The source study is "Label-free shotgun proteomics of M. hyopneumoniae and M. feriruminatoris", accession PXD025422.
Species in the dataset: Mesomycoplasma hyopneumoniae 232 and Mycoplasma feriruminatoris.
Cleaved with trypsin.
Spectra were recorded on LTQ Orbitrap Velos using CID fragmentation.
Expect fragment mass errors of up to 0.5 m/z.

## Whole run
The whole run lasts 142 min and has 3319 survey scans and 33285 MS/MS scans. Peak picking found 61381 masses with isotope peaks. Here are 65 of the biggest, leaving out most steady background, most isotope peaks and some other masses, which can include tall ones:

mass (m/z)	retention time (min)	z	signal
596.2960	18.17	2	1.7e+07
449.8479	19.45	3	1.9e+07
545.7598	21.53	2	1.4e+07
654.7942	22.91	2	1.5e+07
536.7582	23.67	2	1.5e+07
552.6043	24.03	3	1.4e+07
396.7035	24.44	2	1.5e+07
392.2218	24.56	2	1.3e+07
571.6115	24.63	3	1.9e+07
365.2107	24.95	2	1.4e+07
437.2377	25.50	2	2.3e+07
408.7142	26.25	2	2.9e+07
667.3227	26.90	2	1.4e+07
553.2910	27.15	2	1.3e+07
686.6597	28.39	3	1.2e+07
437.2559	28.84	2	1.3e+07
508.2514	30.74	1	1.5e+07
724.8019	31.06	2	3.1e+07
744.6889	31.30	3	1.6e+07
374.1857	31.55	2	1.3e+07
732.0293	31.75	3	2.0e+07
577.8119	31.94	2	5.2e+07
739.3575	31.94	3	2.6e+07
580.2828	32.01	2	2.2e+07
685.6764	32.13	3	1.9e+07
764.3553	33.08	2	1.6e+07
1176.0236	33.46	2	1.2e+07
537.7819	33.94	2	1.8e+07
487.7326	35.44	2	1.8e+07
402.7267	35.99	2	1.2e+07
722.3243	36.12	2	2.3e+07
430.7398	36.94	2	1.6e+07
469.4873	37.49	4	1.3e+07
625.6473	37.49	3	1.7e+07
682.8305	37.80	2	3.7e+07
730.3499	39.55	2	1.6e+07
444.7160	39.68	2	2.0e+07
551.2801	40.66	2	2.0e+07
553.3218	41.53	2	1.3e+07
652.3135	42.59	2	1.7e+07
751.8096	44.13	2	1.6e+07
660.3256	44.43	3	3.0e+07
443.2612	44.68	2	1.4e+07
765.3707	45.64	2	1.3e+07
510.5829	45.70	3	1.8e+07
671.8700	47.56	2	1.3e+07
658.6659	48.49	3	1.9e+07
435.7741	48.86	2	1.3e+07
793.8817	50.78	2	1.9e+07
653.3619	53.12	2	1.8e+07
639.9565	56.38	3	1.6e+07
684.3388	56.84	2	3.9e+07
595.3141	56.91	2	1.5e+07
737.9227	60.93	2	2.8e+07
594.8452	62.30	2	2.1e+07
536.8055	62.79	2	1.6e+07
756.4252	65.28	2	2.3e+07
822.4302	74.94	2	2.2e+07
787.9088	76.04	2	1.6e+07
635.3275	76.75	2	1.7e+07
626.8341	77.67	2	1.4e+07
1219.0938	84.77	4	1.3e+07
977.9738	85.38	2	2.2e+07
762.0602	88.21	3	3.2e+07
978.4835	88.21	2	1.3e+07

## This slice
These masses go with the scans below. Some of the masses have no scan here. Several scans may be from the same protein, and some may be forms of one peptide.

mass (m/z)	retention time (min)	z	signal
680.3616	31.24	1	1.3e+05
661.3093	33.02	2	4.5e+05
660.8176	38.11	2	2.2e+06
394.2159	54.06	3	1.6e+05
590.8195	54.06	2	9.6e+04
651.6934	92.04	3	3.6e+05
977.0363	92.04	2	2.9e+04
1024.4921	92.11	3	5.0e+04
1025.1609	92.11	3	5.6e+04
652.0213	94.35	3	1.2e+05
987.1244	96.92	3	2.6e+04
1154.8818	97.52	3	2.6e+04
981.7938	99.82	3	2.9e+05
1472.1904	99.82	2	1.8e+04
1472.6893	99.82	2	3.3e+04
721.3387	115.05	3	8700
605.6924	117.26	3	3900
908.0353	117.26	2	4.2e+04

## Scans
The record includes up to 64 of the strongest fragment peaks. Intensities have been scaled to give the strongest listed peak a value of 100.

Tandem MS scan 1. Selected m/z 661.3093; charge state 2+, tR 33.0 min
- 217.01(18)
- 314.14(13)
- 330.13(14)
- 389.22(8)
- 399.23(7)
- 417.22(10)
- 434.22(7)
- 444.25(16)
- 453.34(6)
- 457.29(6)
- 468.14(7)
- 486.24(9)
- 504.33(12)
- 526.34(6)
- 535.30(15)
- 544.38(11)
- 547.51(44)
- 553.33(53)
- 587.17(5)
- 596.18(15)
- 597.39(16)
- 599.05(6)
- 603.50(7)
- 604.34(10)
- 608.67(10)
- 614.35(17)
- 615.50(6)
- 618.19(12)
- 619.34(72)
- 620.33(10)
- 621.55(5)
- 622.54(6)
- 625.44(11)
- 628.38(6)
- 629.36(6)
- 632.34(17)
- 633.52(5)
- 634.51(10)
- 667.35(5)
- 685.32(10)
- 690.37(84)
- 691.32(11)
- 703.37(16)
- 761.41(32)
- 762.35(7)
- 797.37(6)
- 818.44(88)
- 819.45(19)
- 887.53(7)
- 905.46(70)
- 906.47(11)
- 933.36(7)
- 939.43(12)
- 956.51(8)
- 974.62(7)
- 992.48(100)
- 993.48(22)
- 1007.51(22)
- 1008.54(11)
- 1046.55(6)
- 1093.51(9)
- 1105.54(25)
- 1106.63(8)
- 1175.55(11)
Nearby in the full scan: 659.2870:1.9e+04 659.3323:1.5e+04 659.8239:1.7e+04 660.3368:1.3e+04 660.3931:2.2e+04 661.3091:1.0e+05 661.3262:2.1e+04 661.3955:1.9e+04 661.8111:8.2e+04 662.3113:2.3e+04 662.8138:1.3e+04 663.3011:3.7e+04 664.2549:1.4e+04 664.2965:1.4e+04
Peak labels:
y(5)	619.34
y(6)	690.37
y(7)	761.41
y(8)	818.44
y(9)	905.46
y(9)^2	453.34
y(10)	992.48
y(11)	1105.54
y(11)^2	553.33
b(2)	217.01
b(3)	330.13
b(4)	417.22
b(7)	632.34
b(8)	703.37
b(10)	933.36
b(11)	1046.55
b(12)	1175.55
y(9)-H2O	887.53
y(9)-H2O^2	444.25
y(10)-H2O	974.62
b(4)-H2O	399.23
b(5)-H2O	486.24
b(7)-H2O	614.35
b(8)-H2O	685.32
a(7)	604.34
y(3) or a(4)	389.22
y(4) or b(5)	504.33
b(7)-H2O 13C	615.50
y(5) 13C	620.33
b(7) 13C	633.52
y(6) 13C	691.32
y(7) 13C	762.35
y(8) 13C	819.45
y(9) 13C	906.47
y(10) 13C	993.48
y(11) 13C	1106.63
Sequence: SEISSGAAN[+0.9840]DIEK
Chance of being right: 95%

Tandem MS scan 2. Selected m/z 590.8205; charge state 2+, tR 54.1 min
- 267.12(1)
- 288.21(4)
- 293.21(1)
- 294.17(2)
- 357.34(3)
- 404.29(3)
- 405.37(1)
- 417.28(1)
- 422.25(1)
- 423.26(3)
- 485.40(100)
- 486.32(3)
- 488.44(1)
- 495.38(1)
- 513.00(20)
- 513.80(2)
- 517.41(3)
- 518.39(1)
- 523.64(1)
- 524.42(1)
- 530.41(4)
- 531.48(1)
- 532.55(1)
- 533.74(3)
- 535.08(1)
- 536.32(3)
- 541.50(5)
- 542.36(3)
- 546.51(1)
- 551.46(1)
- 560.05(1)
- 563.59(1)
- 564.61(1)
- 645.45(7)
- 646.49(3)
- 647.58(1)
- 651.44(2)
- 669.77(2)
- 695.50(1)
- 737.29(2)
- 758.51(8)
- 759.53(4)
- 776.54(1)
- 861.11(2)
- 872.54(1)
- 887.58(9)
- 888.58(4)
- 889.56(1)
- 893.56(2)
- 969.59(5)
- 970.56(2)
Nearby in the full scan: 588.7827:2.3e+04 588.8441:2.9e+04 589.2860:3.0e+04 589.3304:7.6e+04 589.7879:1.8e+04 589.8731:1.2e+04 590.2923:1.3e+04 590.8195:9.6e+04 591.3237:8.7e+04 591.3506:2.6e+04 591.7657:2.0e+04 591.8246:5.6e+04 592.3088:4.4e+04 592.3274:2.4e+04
Peak labels:
y(2)	288.21
y(4)	530.41
y(5)	645.45
y(6)	758.51
y(7)	887.58
y(8)^2	513.00
y(9)^2	541.50
b(3)	294.17
b(4)	423.26
b(5)	536.32
y(4) 13C	531.48
y(5) 13C	646.49
y(6) 13C	759.53
y(7) 13C	888.58
Sequence: VGHEIDIEIR
Chance of being right: 99%

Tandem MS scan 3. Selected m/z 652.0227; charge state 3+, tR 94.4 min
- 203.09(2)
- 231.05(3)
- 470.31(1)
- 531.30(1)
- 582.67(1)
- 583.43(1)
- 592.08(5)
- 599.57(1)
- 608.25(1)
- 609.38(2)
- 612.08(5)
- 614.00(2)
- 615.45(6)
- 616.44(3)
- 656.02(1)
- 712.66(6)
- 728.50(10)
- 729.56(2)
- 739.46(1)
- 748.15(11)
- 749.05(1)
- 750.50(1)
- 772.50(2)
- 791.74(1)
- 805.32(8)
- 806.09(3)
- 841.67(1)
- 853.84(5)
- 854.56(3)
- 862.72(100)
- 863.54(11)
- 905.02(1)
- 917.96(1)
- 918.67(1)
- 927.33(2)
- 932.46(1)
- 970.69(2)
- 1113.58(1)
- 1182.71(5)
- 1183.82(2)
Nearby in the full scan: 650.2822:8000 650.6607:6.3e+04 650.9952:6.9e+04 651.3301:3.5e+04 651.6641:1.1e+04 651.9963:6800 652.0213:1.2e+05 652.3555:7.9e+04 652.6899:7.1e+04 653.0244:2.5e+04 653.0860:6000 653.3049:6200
Peak labels:
y(5)	615.45
y(6)	728.50
y(8)	970.69
y(10)	1182.71
y(10)^2	592.08
y(12)^2	712.66
y(13)^2	748.15
y(14)^2	805.32
y(15)^2	862.72
y(16)^2	927.33
b(2)	231.05
b(5)	531.30
b(10)	1113.58
y(5) 13C	616.44
y(6) 13C	729.56
y(10) 13C	1183.82
Sequence: TENN[+0.9840]AIKPDEILNQILK
Chance of being right: 60%
Could also be: TEN[+0.9840]NAIKPDEILNQILK (35%)

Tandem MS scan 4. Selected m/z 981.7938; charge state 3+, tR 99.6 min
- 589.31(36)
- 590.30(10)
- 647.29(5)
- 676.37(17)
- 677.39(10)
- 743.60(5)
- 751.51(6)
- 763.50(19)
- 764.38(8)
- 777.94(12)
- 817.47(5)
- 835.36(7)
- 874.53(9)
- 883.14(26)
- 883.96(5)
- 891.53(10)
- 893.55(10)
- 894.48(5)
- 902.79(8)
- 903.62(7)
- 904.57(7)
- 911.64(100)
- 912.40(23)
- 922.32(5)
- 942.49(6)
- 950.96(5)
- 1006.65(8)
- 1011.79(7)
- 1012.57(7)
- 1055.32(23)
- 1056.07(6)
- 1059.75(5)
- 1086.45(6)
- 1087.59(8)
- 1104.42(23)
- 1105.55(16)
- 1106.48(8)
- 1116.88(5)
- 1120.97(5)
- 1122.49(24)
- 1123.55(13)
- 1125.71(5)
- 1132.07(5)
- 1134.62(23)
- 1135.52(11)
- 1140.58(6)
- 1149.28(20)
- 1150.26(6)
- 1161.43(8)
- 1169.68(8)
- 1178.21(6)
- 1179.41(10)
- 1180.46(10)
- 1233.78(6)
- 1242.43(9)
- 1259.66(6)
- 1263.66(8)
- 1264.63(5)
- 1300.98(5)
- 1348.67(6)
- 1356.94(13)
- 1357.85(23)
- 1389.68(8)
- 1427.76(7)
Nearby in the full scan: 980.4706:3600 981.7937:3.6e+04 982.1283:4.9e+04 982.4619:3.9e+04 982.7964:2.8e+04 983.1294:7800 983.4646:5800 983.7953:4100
Peak labels:
y(5)	589.31
y(6)	676.37
y(7)	763.50
y(8)	891.53
y(9)	1006.65
y(11)	1263.66
y(13)^2	777.94
y(15)^2	883.14
y(16)^2	911.64
y(18)^2	1011.79
y(19)^2	1055.32
y(21)^2	1149.28
y(22)^2	1242.43
b(5)	647.29
b(7)	835.36
b(8)	922.32
b(10)	1122.49
b(11)	1179.41
b(13)	1389.68
b(21)^2	1178.21
b(10)-H2O	1104.42
b(11)-H2O	1161.43
y(10) or b(20)^2	1134.62
b(24)^2 or y(24)^2	1356.94
y(5) 13C	590.30
y(6) 13C	677.39
y(7) 13C	764.38
b(10)-H2O 13C	1105.55
b(10) 13C	1123.55
y(11) 13C	1264.63
Sequence: MVTEWGMSSLGPIQYEQDQSSPFLGR
Chance of being right: 99%

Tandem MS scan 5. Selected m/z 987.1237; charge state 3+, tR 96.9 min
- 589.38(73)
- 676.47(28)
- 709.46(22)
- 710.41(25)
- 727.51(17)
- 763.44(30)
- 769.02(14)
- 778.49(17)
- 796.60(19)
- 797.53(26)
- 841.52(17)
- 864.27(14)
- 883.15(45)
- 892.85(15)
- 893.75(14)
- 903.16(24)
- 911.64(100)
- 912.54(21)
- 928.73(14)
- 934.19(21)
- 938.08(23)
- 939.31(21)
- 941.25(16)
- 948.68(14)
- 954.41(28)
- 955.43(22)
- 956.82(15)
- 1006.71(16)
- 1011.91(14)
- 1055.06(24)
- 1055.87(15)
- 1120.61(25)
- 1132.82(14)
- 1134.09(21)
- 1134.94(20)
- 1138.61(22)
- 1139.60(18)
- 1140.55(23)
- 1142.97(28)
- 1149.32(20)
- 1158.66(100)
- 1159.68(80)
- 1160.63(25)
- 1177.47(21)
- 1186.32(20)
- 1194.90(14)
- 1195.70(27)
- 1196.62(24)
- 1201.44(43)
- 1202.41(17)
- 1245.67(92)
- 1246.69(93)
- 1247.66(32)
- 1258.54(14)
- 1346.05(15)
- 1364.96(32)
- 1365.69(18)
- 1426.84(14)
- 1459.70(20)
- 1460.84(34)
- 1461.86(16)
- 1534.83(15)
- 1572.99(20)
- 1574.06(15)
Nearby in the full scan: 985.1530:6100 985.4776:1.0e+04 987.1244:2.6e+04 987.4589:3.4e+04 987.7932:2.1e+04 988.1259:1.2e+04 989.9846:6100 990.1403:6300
Peak labels:
y(5)	589.38
y(6)	676.47
y(7)	763.44
y(9)	1006.71
y(12)	1426.84
y(15)^2	883.15
y(16)^2	911.64
y(18)^2	1011.91
y(19)^2	1055.06
b(10)	1138.61
b(11)	1195.70
b(21)^2	1186.32
b(24)^2 or y(24)^2	1364.96
b(10) 13C	1139.60
b(11) 13C	1196.62
Sequence: MVTEWGM[+15.9949]SSLGPIQYEQDQSSPFLGR
Chance of being right: 45%
Could also be: M[+15.9949]VTEWGMSSLGPIQYEQDQSSPFLGR (40%)

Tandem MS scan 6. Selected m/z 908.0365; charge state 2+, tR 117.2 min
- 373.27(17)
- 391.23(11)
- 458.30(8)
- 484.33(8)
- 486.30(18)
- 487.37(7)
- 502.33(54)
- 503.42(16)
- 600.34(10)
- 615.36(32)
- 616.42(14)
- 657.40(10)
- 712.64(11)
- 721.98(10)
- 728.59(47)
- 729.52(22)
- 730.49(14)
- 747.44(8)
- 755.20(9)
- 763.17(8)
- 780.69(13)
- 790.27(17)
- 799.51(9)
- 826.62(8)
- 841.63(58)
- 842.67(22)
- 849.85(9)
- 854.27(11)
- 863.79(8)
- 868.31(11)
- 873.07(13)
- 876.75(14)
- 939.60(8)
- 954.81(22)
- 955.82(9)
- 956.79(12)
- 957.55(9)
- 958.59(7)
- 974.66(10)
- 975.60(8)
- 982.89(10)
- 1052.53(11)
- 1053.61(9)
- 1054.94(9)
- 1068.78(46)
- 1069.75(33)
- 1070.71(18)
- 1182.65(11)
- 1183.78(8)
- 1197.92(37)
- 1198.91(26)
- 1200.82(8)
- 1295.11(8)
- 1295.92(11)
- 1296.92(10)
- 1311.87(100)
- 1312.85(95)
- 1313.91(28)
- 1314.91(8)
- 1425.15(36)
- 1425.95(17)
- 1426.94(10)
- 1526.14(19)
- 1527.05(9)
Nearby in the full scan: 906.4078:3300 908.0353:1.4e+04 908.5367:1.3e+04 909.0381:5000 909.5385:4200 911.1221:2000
Peak labels:
y(4)	502.33
y(5)	615.36
y(6)	728.59
y(7)	841.63
y(8)	954.81
y(9)	1068.78
y(10)	1197.92
y(11)	1311.87
y(12)	1425.15
y(13)	1526.14
b(4)	391.23
b(7)	747.44
b(9)	974.66
b(11)	1200.82
y(4)-H2O	484.33
b(5)-H2O	486.30
b(6)-H2O	600.34
b(11)-H2O	1182.65
b(12)-H2O	1295.92
y(3) or b(4)-H2O	373.27
b(5)-H2O 13C	487.37
y(4) 13C	503.42
y(5) 13C	616.42
y(7) 13C	842.67
y(8) 13C	955.82
b(9) 13C	975.60
y(9) 13C	1069.75
y(10) 13C	1198.91
b(12)-H2O 13C	1296.92
y(11) 13C	1312.85
y(12) 13C	1425.95
y(13) 13C	1527.05
Sequence: AFATINENLLLLELIK
Chance of being right: 99%

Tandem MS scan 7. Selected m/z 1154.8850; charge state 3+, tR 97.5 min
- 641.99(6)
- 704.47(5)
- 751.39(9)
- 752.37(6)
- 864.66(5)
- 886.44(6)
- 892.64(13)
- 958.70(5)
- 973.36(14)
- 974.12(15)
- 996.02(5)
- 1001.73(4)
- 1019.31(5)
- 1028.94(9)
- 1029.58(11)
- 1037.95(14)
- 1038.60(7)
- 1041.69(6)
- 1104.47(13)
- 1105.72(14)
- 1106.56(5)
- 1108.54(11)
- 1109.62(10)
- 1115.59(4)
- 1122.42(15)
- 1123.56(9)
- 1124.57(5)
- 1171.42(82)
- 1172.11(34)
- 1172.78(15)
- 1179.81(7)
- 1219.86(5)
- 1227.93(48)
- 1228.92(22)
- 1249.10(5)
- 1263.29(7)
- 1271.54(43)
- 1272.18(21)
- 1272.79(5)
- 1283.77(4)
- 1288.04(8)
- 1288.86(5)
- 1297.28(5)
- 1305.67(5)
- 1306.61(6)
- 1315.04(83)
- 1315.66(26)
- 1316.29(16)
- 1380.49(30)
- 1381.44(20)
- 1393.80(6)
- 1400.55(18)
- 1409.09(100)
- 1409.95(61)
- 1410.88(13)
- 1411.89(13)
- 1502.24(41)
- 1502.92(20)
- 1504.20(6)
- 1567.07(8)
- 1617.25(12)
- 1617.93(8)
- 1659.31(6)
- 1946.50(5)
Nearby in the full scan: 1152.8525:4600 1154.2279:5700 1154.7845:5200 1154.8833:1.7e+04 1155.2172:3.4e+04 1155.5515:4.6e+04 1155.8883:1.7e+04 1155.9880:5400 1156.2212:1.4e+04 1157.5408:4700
Compared with scan 4, the neutral mass is about 519.27 Da heavier. Shared peaks include that scan's b(10). Shifted by that mass, divided by the ion's charge: scan 4's y(5) to 1108.54 (y(9) here), y(13)^2 to 1037.95 (y(17)^2 here), y(16)^2 to 1171.42 (y(20)^2 here), y(18)^2 to 1271.54 (y(22)^2 here), y(19)^2 to 1315.04 (y(23)^2 here).
Peak labels:
y(6)	751.39
y(7)	864.66
y(9)	1108.54
y(11)^2	641.99
y(16)^2	973.36
y(17)^2	1037.95
y(20)^2	1171.42
y(21)^2	1227.93
y(22)^2	1271.54
y(23)^2	1315.04
y(24)^2	1380.49
y(25)^2	1409.09
y(26)^3	1001.73
y(28)^2	1617.25
b(6)	704.47
b(10)	1122.42
y(12)-NH3	1393.80
y(23)-H2O^2	1305.67
b(10)-H2O	1104.47
y(17)-NH3^2 or y(17)-H2O^2	1028.94
b(10) 13C	1123.56
Sequence: MVTEWGMSSLGPIQYEQDQSSPFLGRDYIK
Chance of being right: 99%

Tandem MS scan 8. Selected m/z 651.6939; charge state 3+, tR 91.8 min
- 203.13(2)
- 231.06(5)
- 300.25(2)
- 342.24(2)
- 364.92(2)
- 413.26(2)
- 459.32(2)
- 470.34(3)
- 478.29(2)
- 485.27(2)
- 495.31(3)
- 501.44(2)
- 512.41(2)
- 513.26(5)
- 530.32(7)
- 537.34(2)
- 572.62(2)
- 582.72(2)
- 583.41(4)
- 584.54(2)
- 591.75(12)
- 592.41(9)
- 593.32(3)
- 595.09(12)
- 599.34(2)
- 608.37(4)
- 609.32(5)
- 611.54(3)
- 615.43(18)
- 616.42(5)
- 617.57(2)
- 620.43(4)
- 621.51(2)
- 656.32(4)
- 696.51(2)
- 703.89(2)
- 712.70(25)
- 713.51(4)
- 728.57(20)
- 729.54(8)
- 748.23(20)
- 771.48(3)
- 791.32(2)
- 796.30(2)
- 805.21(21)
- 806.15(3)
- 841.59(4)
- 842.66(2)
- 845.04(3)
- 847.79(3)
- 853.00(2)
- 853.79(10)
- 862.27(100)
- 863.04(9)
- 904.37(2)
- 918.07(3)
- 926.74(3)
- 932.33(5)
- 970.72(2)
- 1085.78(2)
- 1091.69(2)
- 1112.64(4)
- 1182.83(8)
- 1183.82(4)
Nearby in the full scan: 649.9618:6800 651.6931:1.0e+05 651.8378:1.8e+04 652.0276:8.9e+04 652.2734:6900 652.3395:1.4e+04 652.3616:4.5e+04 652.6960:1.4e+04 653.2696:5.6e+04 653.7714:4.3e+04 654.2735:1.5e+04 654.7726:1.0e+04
Peak labels:
y(4)	501.44
y(5)	615.43
y(6)	728.57
y(7)	841.59
y(8)	970.72
y(9)	1085.78
y(10)	1182.83
y(10)^2	591.75
y(12)^2	712.70
y(13)^2	748.23
y(14)^2	805.21
y(15)^2	862.27
y(16)^2	926.74
b(2)	231.06
b(4)	459.32
b(5)	530.32
b(7)	771.48
b(10)	1112.64
y(15)-NH3^2	853.79
b(5)-NH3	513.26
y(5) 13C	616.42
y(6) 13C	729.54
y(7) 13C	842.66
y(10) 13C	1183.82
Sequence: TENNAIKPDEILNQILK
Chance of being right: 99%

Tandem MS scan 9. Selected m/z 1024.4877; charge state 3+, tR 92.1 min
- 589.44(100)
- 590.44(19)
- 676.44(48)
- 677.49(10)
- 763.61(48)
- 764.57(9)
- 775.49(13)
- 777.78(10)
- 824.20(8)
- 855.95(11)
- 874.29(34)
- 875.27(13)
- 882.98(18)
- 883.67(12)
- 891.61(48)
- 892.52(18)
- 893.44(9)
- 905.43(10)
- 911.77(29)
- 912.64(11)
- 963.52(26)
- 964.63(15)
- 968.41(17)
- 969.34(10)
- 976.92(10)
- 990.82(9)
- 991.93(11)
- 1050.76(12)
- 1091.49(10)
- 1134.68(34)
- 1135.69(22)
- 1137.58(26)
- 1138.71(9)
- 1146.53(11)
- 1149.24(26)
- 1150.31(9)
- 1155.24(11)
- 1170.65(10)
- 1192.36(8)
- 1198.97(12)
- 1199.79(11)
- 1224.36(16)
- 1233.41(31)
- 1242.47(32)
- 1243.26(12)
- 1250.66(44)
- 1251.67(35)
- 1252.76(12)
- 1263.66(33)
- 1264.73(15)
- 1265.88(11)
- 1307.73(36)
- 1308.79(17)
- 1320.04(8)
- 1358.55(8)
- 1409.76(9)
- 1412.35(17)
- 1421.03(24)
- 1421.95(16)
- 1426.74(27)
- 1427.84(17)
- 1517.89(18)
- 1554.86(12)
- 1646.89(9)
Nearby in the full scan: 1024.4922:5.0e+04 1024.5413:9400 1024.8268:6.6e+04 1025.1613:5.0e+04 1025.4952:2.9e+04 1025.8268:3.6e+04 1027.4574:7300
Relative to scan 4, the neutral mass is about 128.08 Da heavier. Shared peaks include that scan's y(5), y(6), y(7), y(8), y(11), y(15)^2, y(16)^2 and y(21)^2. Shifted by that mass: that scan's b(5) to 775.49 (b(6) here), b(7) to 963.52 (b(8) here), b(10) to 1250.66 (b(11) here), b(11) to 1307.73 (b(12) here), b(13) to 1517.89 (b(14) here).
Peak labels:
y(5)	589.44
y(6)	676.44
y(7)	763.61
y(8)	891.61
y(10)	1134.68
y(11)	1263.66
y(12)	1426.74
y(13)	1554.86
y(15)^2	882.98
y(16)^2	911.77
y(17)^2	968.41
y(21)^2	1149.24
b(6)	775.49
b(8)	963.52
b(10)	1137.58
b(11)	1250.66
b(12)	1307.73
b(14)	1517.89
b(20)^2	1155.24
b(21)^2	1198.97
b(25)^2	1421.03
y(12)-NH3	1409.76
b(22)-H2O^2 or y(22)-H2O^2	1233.41
y(22)^2 or b(22)^2	1242.47
y(5) 13C	590.44
y(6) 13C	677.49
y(7) 13C	764.57
y(8) 13C	892.52
b(8) 13C	964.63
y(10) 13C	1135.69
b(10) 13C	1138.71
b(11) 13C	1251.67
y(11) 13C	1264.73
b(12) 13C	1308.79
y(12) 13C	1427.84
Sequence: KMVTEWGMSSLGPIQYEQDQSSPFLGR
Chance of being right: 99%

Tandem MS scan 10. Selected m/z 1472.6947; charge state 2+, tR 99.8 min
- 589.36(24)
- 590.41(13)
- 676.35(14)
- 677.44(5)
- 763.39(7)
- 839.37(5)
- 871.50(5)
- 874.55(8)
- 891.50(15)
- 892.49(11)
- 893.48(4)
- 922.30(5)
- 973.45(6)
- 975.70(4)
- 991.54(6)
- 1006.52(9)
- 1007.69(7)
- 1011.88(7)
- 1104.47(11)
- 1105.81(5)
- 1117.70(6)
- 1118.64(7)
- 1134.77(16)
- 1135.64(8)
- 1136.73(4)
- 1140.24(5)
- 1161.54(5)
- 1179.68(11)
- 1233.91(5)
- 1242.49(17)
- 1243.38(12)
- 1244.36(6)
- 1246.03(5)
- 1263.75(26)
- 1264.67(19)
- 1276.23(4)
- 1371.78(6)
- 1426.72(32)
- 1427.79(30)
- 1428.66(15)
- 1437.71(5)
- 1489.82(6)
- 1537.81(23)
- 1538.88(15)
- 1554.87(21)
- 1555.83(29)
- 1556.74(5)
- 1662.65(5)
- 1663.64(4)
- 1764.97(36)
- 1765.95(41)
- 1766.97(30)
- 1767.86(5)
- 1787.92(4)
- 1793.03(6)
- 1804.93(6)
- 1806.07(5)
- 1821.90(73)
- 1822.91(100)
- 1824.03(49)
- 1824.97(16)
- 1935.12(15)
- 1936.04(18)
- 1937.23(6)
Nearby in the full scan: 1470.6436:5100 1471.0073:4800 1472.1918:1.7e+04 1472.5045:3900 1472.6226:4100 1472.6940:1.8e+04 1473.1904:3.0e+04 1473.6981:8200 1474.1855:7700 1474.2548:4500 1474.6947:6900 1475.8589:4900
Peak labels:
y(5)	589.36
y(7)	763.39
y(8)	891.50
y(9)	1006.52
y(10)	1134.77
y(11)	1263.75
y(12)	1426.72
y(13)	1554.87
y(15)	1764.97
y(16)	1821.90
y(17)	1935.12
y(18)^2	1011.88
y(22)^2	1242.49
b(8)	922.30
b(11)	1179.68
y(8)-NH3	874.55
y(10)-NH3	1117.70
y(13)-NH3	1537.81
y(16)-NH3	1804.93
y(21)-H2O^2	1140.24
b(9)-H2O	991.54
b(10)-H2O	1104.47
b(11)-H2O	1161.54
b(13)-H2O	1371.78
b(16)-NH3	1793.03
a(14)	1489.82
y(6) or a(6)	676.35
y(9) 13C	1007.69
y(10) 13C	1135.64
y(11) 13C	1264.67
y(12) 13C	1427.79
y(13)-NH3 13C	1538.88
y(15) 13C	1765.95
y(16)-NH3 13C	1806.07
y(16) 13C	1822.91
y(17) 13C	1936.04
Sequence: MVTEWGMSSLGPIQYEQDQSSPFLGR via the M+1 peak
Chance of being right: 85%
Could also be: MVTEWGMSSLGPIQYEQ[+0.9840]DQSSPFLGR (5%)

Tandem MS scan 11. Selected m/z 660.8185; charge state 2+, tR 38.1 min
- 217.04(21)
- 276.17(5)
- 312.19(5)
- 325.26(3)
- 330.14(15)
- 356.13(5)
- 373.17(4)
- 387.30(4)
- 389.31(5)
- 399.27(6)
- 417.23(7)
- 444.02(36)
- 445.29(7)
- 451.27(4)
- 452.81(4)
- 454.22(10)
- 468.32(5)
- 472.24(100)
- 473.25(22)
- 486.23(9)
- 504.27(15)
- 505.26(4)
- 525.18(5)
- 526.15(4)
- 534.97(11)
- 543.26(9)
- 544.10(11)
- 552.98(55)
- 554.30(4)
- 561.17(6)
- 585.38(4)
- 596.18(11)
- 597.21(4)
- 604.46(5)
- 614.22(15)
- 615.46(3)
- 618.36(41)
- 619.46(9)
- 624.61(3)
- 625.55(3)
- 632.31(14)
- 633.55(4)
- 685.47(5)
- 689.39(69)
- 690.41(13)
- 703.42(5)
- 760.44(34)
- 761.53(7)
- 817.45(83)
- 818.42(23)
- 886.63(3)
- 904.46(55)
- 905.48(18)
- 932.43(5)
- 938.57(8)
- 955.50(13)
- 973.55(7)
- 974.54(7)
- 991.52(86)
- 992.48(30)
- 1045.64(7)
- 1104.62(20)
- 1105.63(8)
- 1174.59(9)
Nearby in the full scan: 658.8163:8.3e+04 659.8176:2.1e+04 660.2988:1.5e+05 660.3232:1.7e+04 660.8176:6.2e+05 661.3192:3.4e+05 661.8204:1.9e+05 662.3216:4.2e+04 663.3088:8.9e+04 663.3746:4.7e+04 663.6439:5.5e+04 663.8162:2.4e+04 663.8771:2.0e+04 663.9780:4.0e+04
Relative to scan 1, this peptide measures about 0.98 Da lighter. The peaks in common include scan 1's b(2), b(3), b(4), b(7), b(8) and y(11)^2.
Peak labels:
y(2)	276.17
y(5)	618.36
y(6)	689.39
y(7)	760.44
y(8)	817.45
y(9)	904.46
y(9)^2	452.81
y(10)	991.52
y(11)	1104.62
y(11)^2	552.98
b(2)	217.04
b(3)	330.14
b(4)	417.23
b(6)	561.17
b(7)	632.31
b(8)	703.42
b(10)	932.43
b(11)	1045.64
b(12)	1174.59
y(10)-H2O	973.55
b(3)-H2O	312.19
b(4)-H2O	399.27
b(5)-H2O	486.23
b(6)-H2O	543.26
b(7)-H2O	614.22
b(8)-H2O	685.47
b(5) or y(4)	504.27
y(5) 13C	619.46
y(6) 13C	690.41
y(7) 13C	761.53
y(8) 13C	818.42
y(9) 13C	905.48
y(10) 13C	992.48
y(11) 13C	1105.63
Sequence: SEISSGAANDIEK
Chance of being right: 99%

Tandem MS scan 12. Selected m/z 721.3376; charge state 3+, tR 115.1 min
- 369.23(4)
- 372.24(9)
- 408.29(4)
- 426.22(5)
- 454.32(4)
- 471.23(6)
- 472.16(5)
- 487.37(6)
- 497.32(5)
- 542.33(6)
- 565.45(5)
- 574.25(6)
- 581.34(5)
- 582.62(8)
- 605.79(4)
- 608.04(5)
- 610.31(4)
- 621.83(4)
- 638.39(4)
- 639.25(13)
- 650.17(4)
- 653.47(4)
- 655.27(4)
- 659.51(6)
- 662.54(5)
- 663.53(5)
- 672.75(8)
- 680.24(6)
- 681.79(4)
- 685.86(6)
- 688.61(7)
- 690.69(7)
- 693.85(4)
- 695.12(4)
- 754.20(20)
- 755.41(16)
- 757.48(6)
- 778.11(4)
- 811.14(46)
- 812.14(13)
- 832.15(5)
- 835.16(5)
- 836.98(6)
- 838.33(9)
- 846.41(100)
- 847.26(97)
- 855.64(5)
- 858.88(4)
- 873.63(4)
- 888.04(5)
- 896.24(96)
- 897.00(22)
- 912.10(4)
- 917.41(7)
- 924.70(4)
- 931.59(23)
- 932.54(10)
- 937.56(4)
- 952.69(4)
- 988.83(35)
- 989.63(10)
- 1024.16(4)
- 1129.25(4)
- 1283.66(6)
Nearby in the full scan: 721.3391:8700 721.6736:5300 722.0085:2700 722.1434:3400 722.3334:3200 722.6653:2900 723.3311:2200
Peak labels: none made
Sequence: unknown

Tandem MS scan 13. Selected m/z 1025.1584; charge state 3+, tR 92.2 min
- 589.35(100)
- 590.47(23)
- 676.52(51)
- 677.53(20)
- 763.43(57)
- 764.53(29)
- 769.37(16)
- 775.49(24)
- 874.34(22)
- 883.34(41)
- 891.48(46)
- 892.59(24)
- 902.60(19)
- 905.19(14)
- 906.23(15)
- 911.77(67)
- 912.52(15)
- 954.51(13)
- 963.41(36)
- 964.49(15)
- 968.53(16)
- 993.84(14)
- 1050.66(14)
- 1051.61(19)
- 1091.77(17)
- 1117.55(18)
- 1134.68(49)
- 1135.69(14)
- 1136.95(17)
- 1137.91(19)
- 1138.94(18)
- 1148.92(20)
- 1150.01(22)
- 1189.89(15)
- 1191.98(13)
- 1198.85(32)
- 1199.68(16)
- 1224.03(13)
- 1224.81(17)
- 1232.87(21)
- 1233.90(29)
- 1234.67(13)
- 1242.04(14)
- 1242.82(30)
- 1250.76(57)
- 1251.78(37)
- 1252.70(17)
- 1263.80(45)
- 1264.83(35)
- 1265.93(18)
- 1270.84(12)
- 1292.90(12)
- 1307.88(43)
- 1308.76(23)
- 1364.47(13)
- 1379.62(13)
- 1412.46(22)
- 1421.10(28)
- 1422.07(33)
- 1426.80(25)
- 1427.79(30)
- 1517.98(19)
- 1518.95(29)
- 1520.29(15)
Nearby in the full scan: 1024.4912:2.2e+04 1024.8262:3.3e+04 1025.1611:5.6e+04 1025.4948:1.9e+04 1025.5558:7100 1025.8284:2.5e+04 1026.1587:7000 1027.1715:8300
Peak labels:
y(6)	676.52
y(7)	763.43
y(8)	891.48
y(10)	1134.68
y(11)	1263.80
y(12)	1426.80
y(15)^2	883.34
y(16)^2	911.77
y(17)^2	968.53
y(21)^2	1150.01
b(6)	775.49
b(8)	963.41
b(9)	1050.66
b(11)	1250.76
b(14)	1517.98
b(19)^2	1091.77
y(10)-NH3	1117.55
b(25)-H2O^2	1412.46
y(5) or b(5)	589.35
b(22)^2 or y(22)^2	1242.82
y(6) 13C	677.53
y(7) 13C	764.53
y(8) 13C	892.59
b(8) 13C	964.49
y(10) 13C	1135.69
b(11) 13C	1251.78
y(11) 13C	1264.83
Sequence: KMVTEWGMSSLGPIQ[+0.9840]YEQDQSSPFLGR via the M+1 peak
Chance of being right: 50%
Could also be: KMVTEWGMSSLGPIQYEQDQSSPFLGR via the M+2 peak (25%); KMVTEWGMSSLGPIQYEQ[+0.9840]DQSSPFLGR via the M+1 peak (10%)

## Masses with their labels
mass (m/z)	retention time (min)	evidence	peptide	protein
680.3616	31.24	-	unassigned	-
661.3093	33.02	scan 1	SEISSGAAN[+0.9840]DIEK	ftsH
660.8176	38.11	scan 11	SEISSGAANDIEK	ftsH
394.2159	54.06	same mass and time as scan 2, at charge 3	VGHEIDIEIR	ftsH
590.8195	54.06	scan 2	VGHEIDIEIR	ftsH
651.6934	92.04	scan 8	TENNAIKPDEILNQILK	ftsH
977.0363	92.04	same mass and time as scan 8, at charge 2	TENNAIKPDEILNQILK	ftsH
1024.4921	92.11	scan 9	KMVTEWGMSSLGPIQYEQDQSSPFLGR	ftsH
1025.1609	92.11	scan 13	KMVTEWGMSSLGPIQ[+0.9840]YEQDQSSPFLGR via the M+1 peak (uncertain)	ftsH
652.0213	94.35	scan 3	TENN[+0.9840]AIKPDEILNQILK (site uncertain)	ftsH
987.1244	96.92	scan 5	MVTEWGM[+15.9949]SSLGPIQYEQDQSSPFLGR (site uncertain)	ftsH
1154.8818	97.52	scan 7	MVTEWGMSSLGPIQYEQDQSSPFLGRDYIK	ftsH
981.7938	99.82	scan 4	MVTEWGMSSLGPIQYEQDQSSPFLGR	ftsH
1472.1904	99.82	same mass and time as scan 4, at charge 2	MVTEWGMSSLGPIQYEQDQSSPFLGR	ftsH
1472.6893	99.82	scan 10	MVTEWGMSSLGPIQYEQDQSSPFLGR via the M+1 peak	ftsH
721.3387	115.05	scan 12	unassigned	-
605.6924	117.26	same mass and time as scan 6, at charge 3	AFATINENLLLLELIK	ftsH
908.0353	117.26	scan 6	AFATINENLLLLELIK	ftsH

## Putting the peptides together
- Scans 1, 2, 3, 4, 5, 6, 7, 8, 9, 10, 11 and 13: 7 peptides of ATP-dependent zinc metalloprotease FtsH (ftsH, Q601M7, Mesomycoplasma hyopneumoniae). These scans cover residues 560-572, 579-609, 617-626, 636-651 and 681-697 of its 715 residues.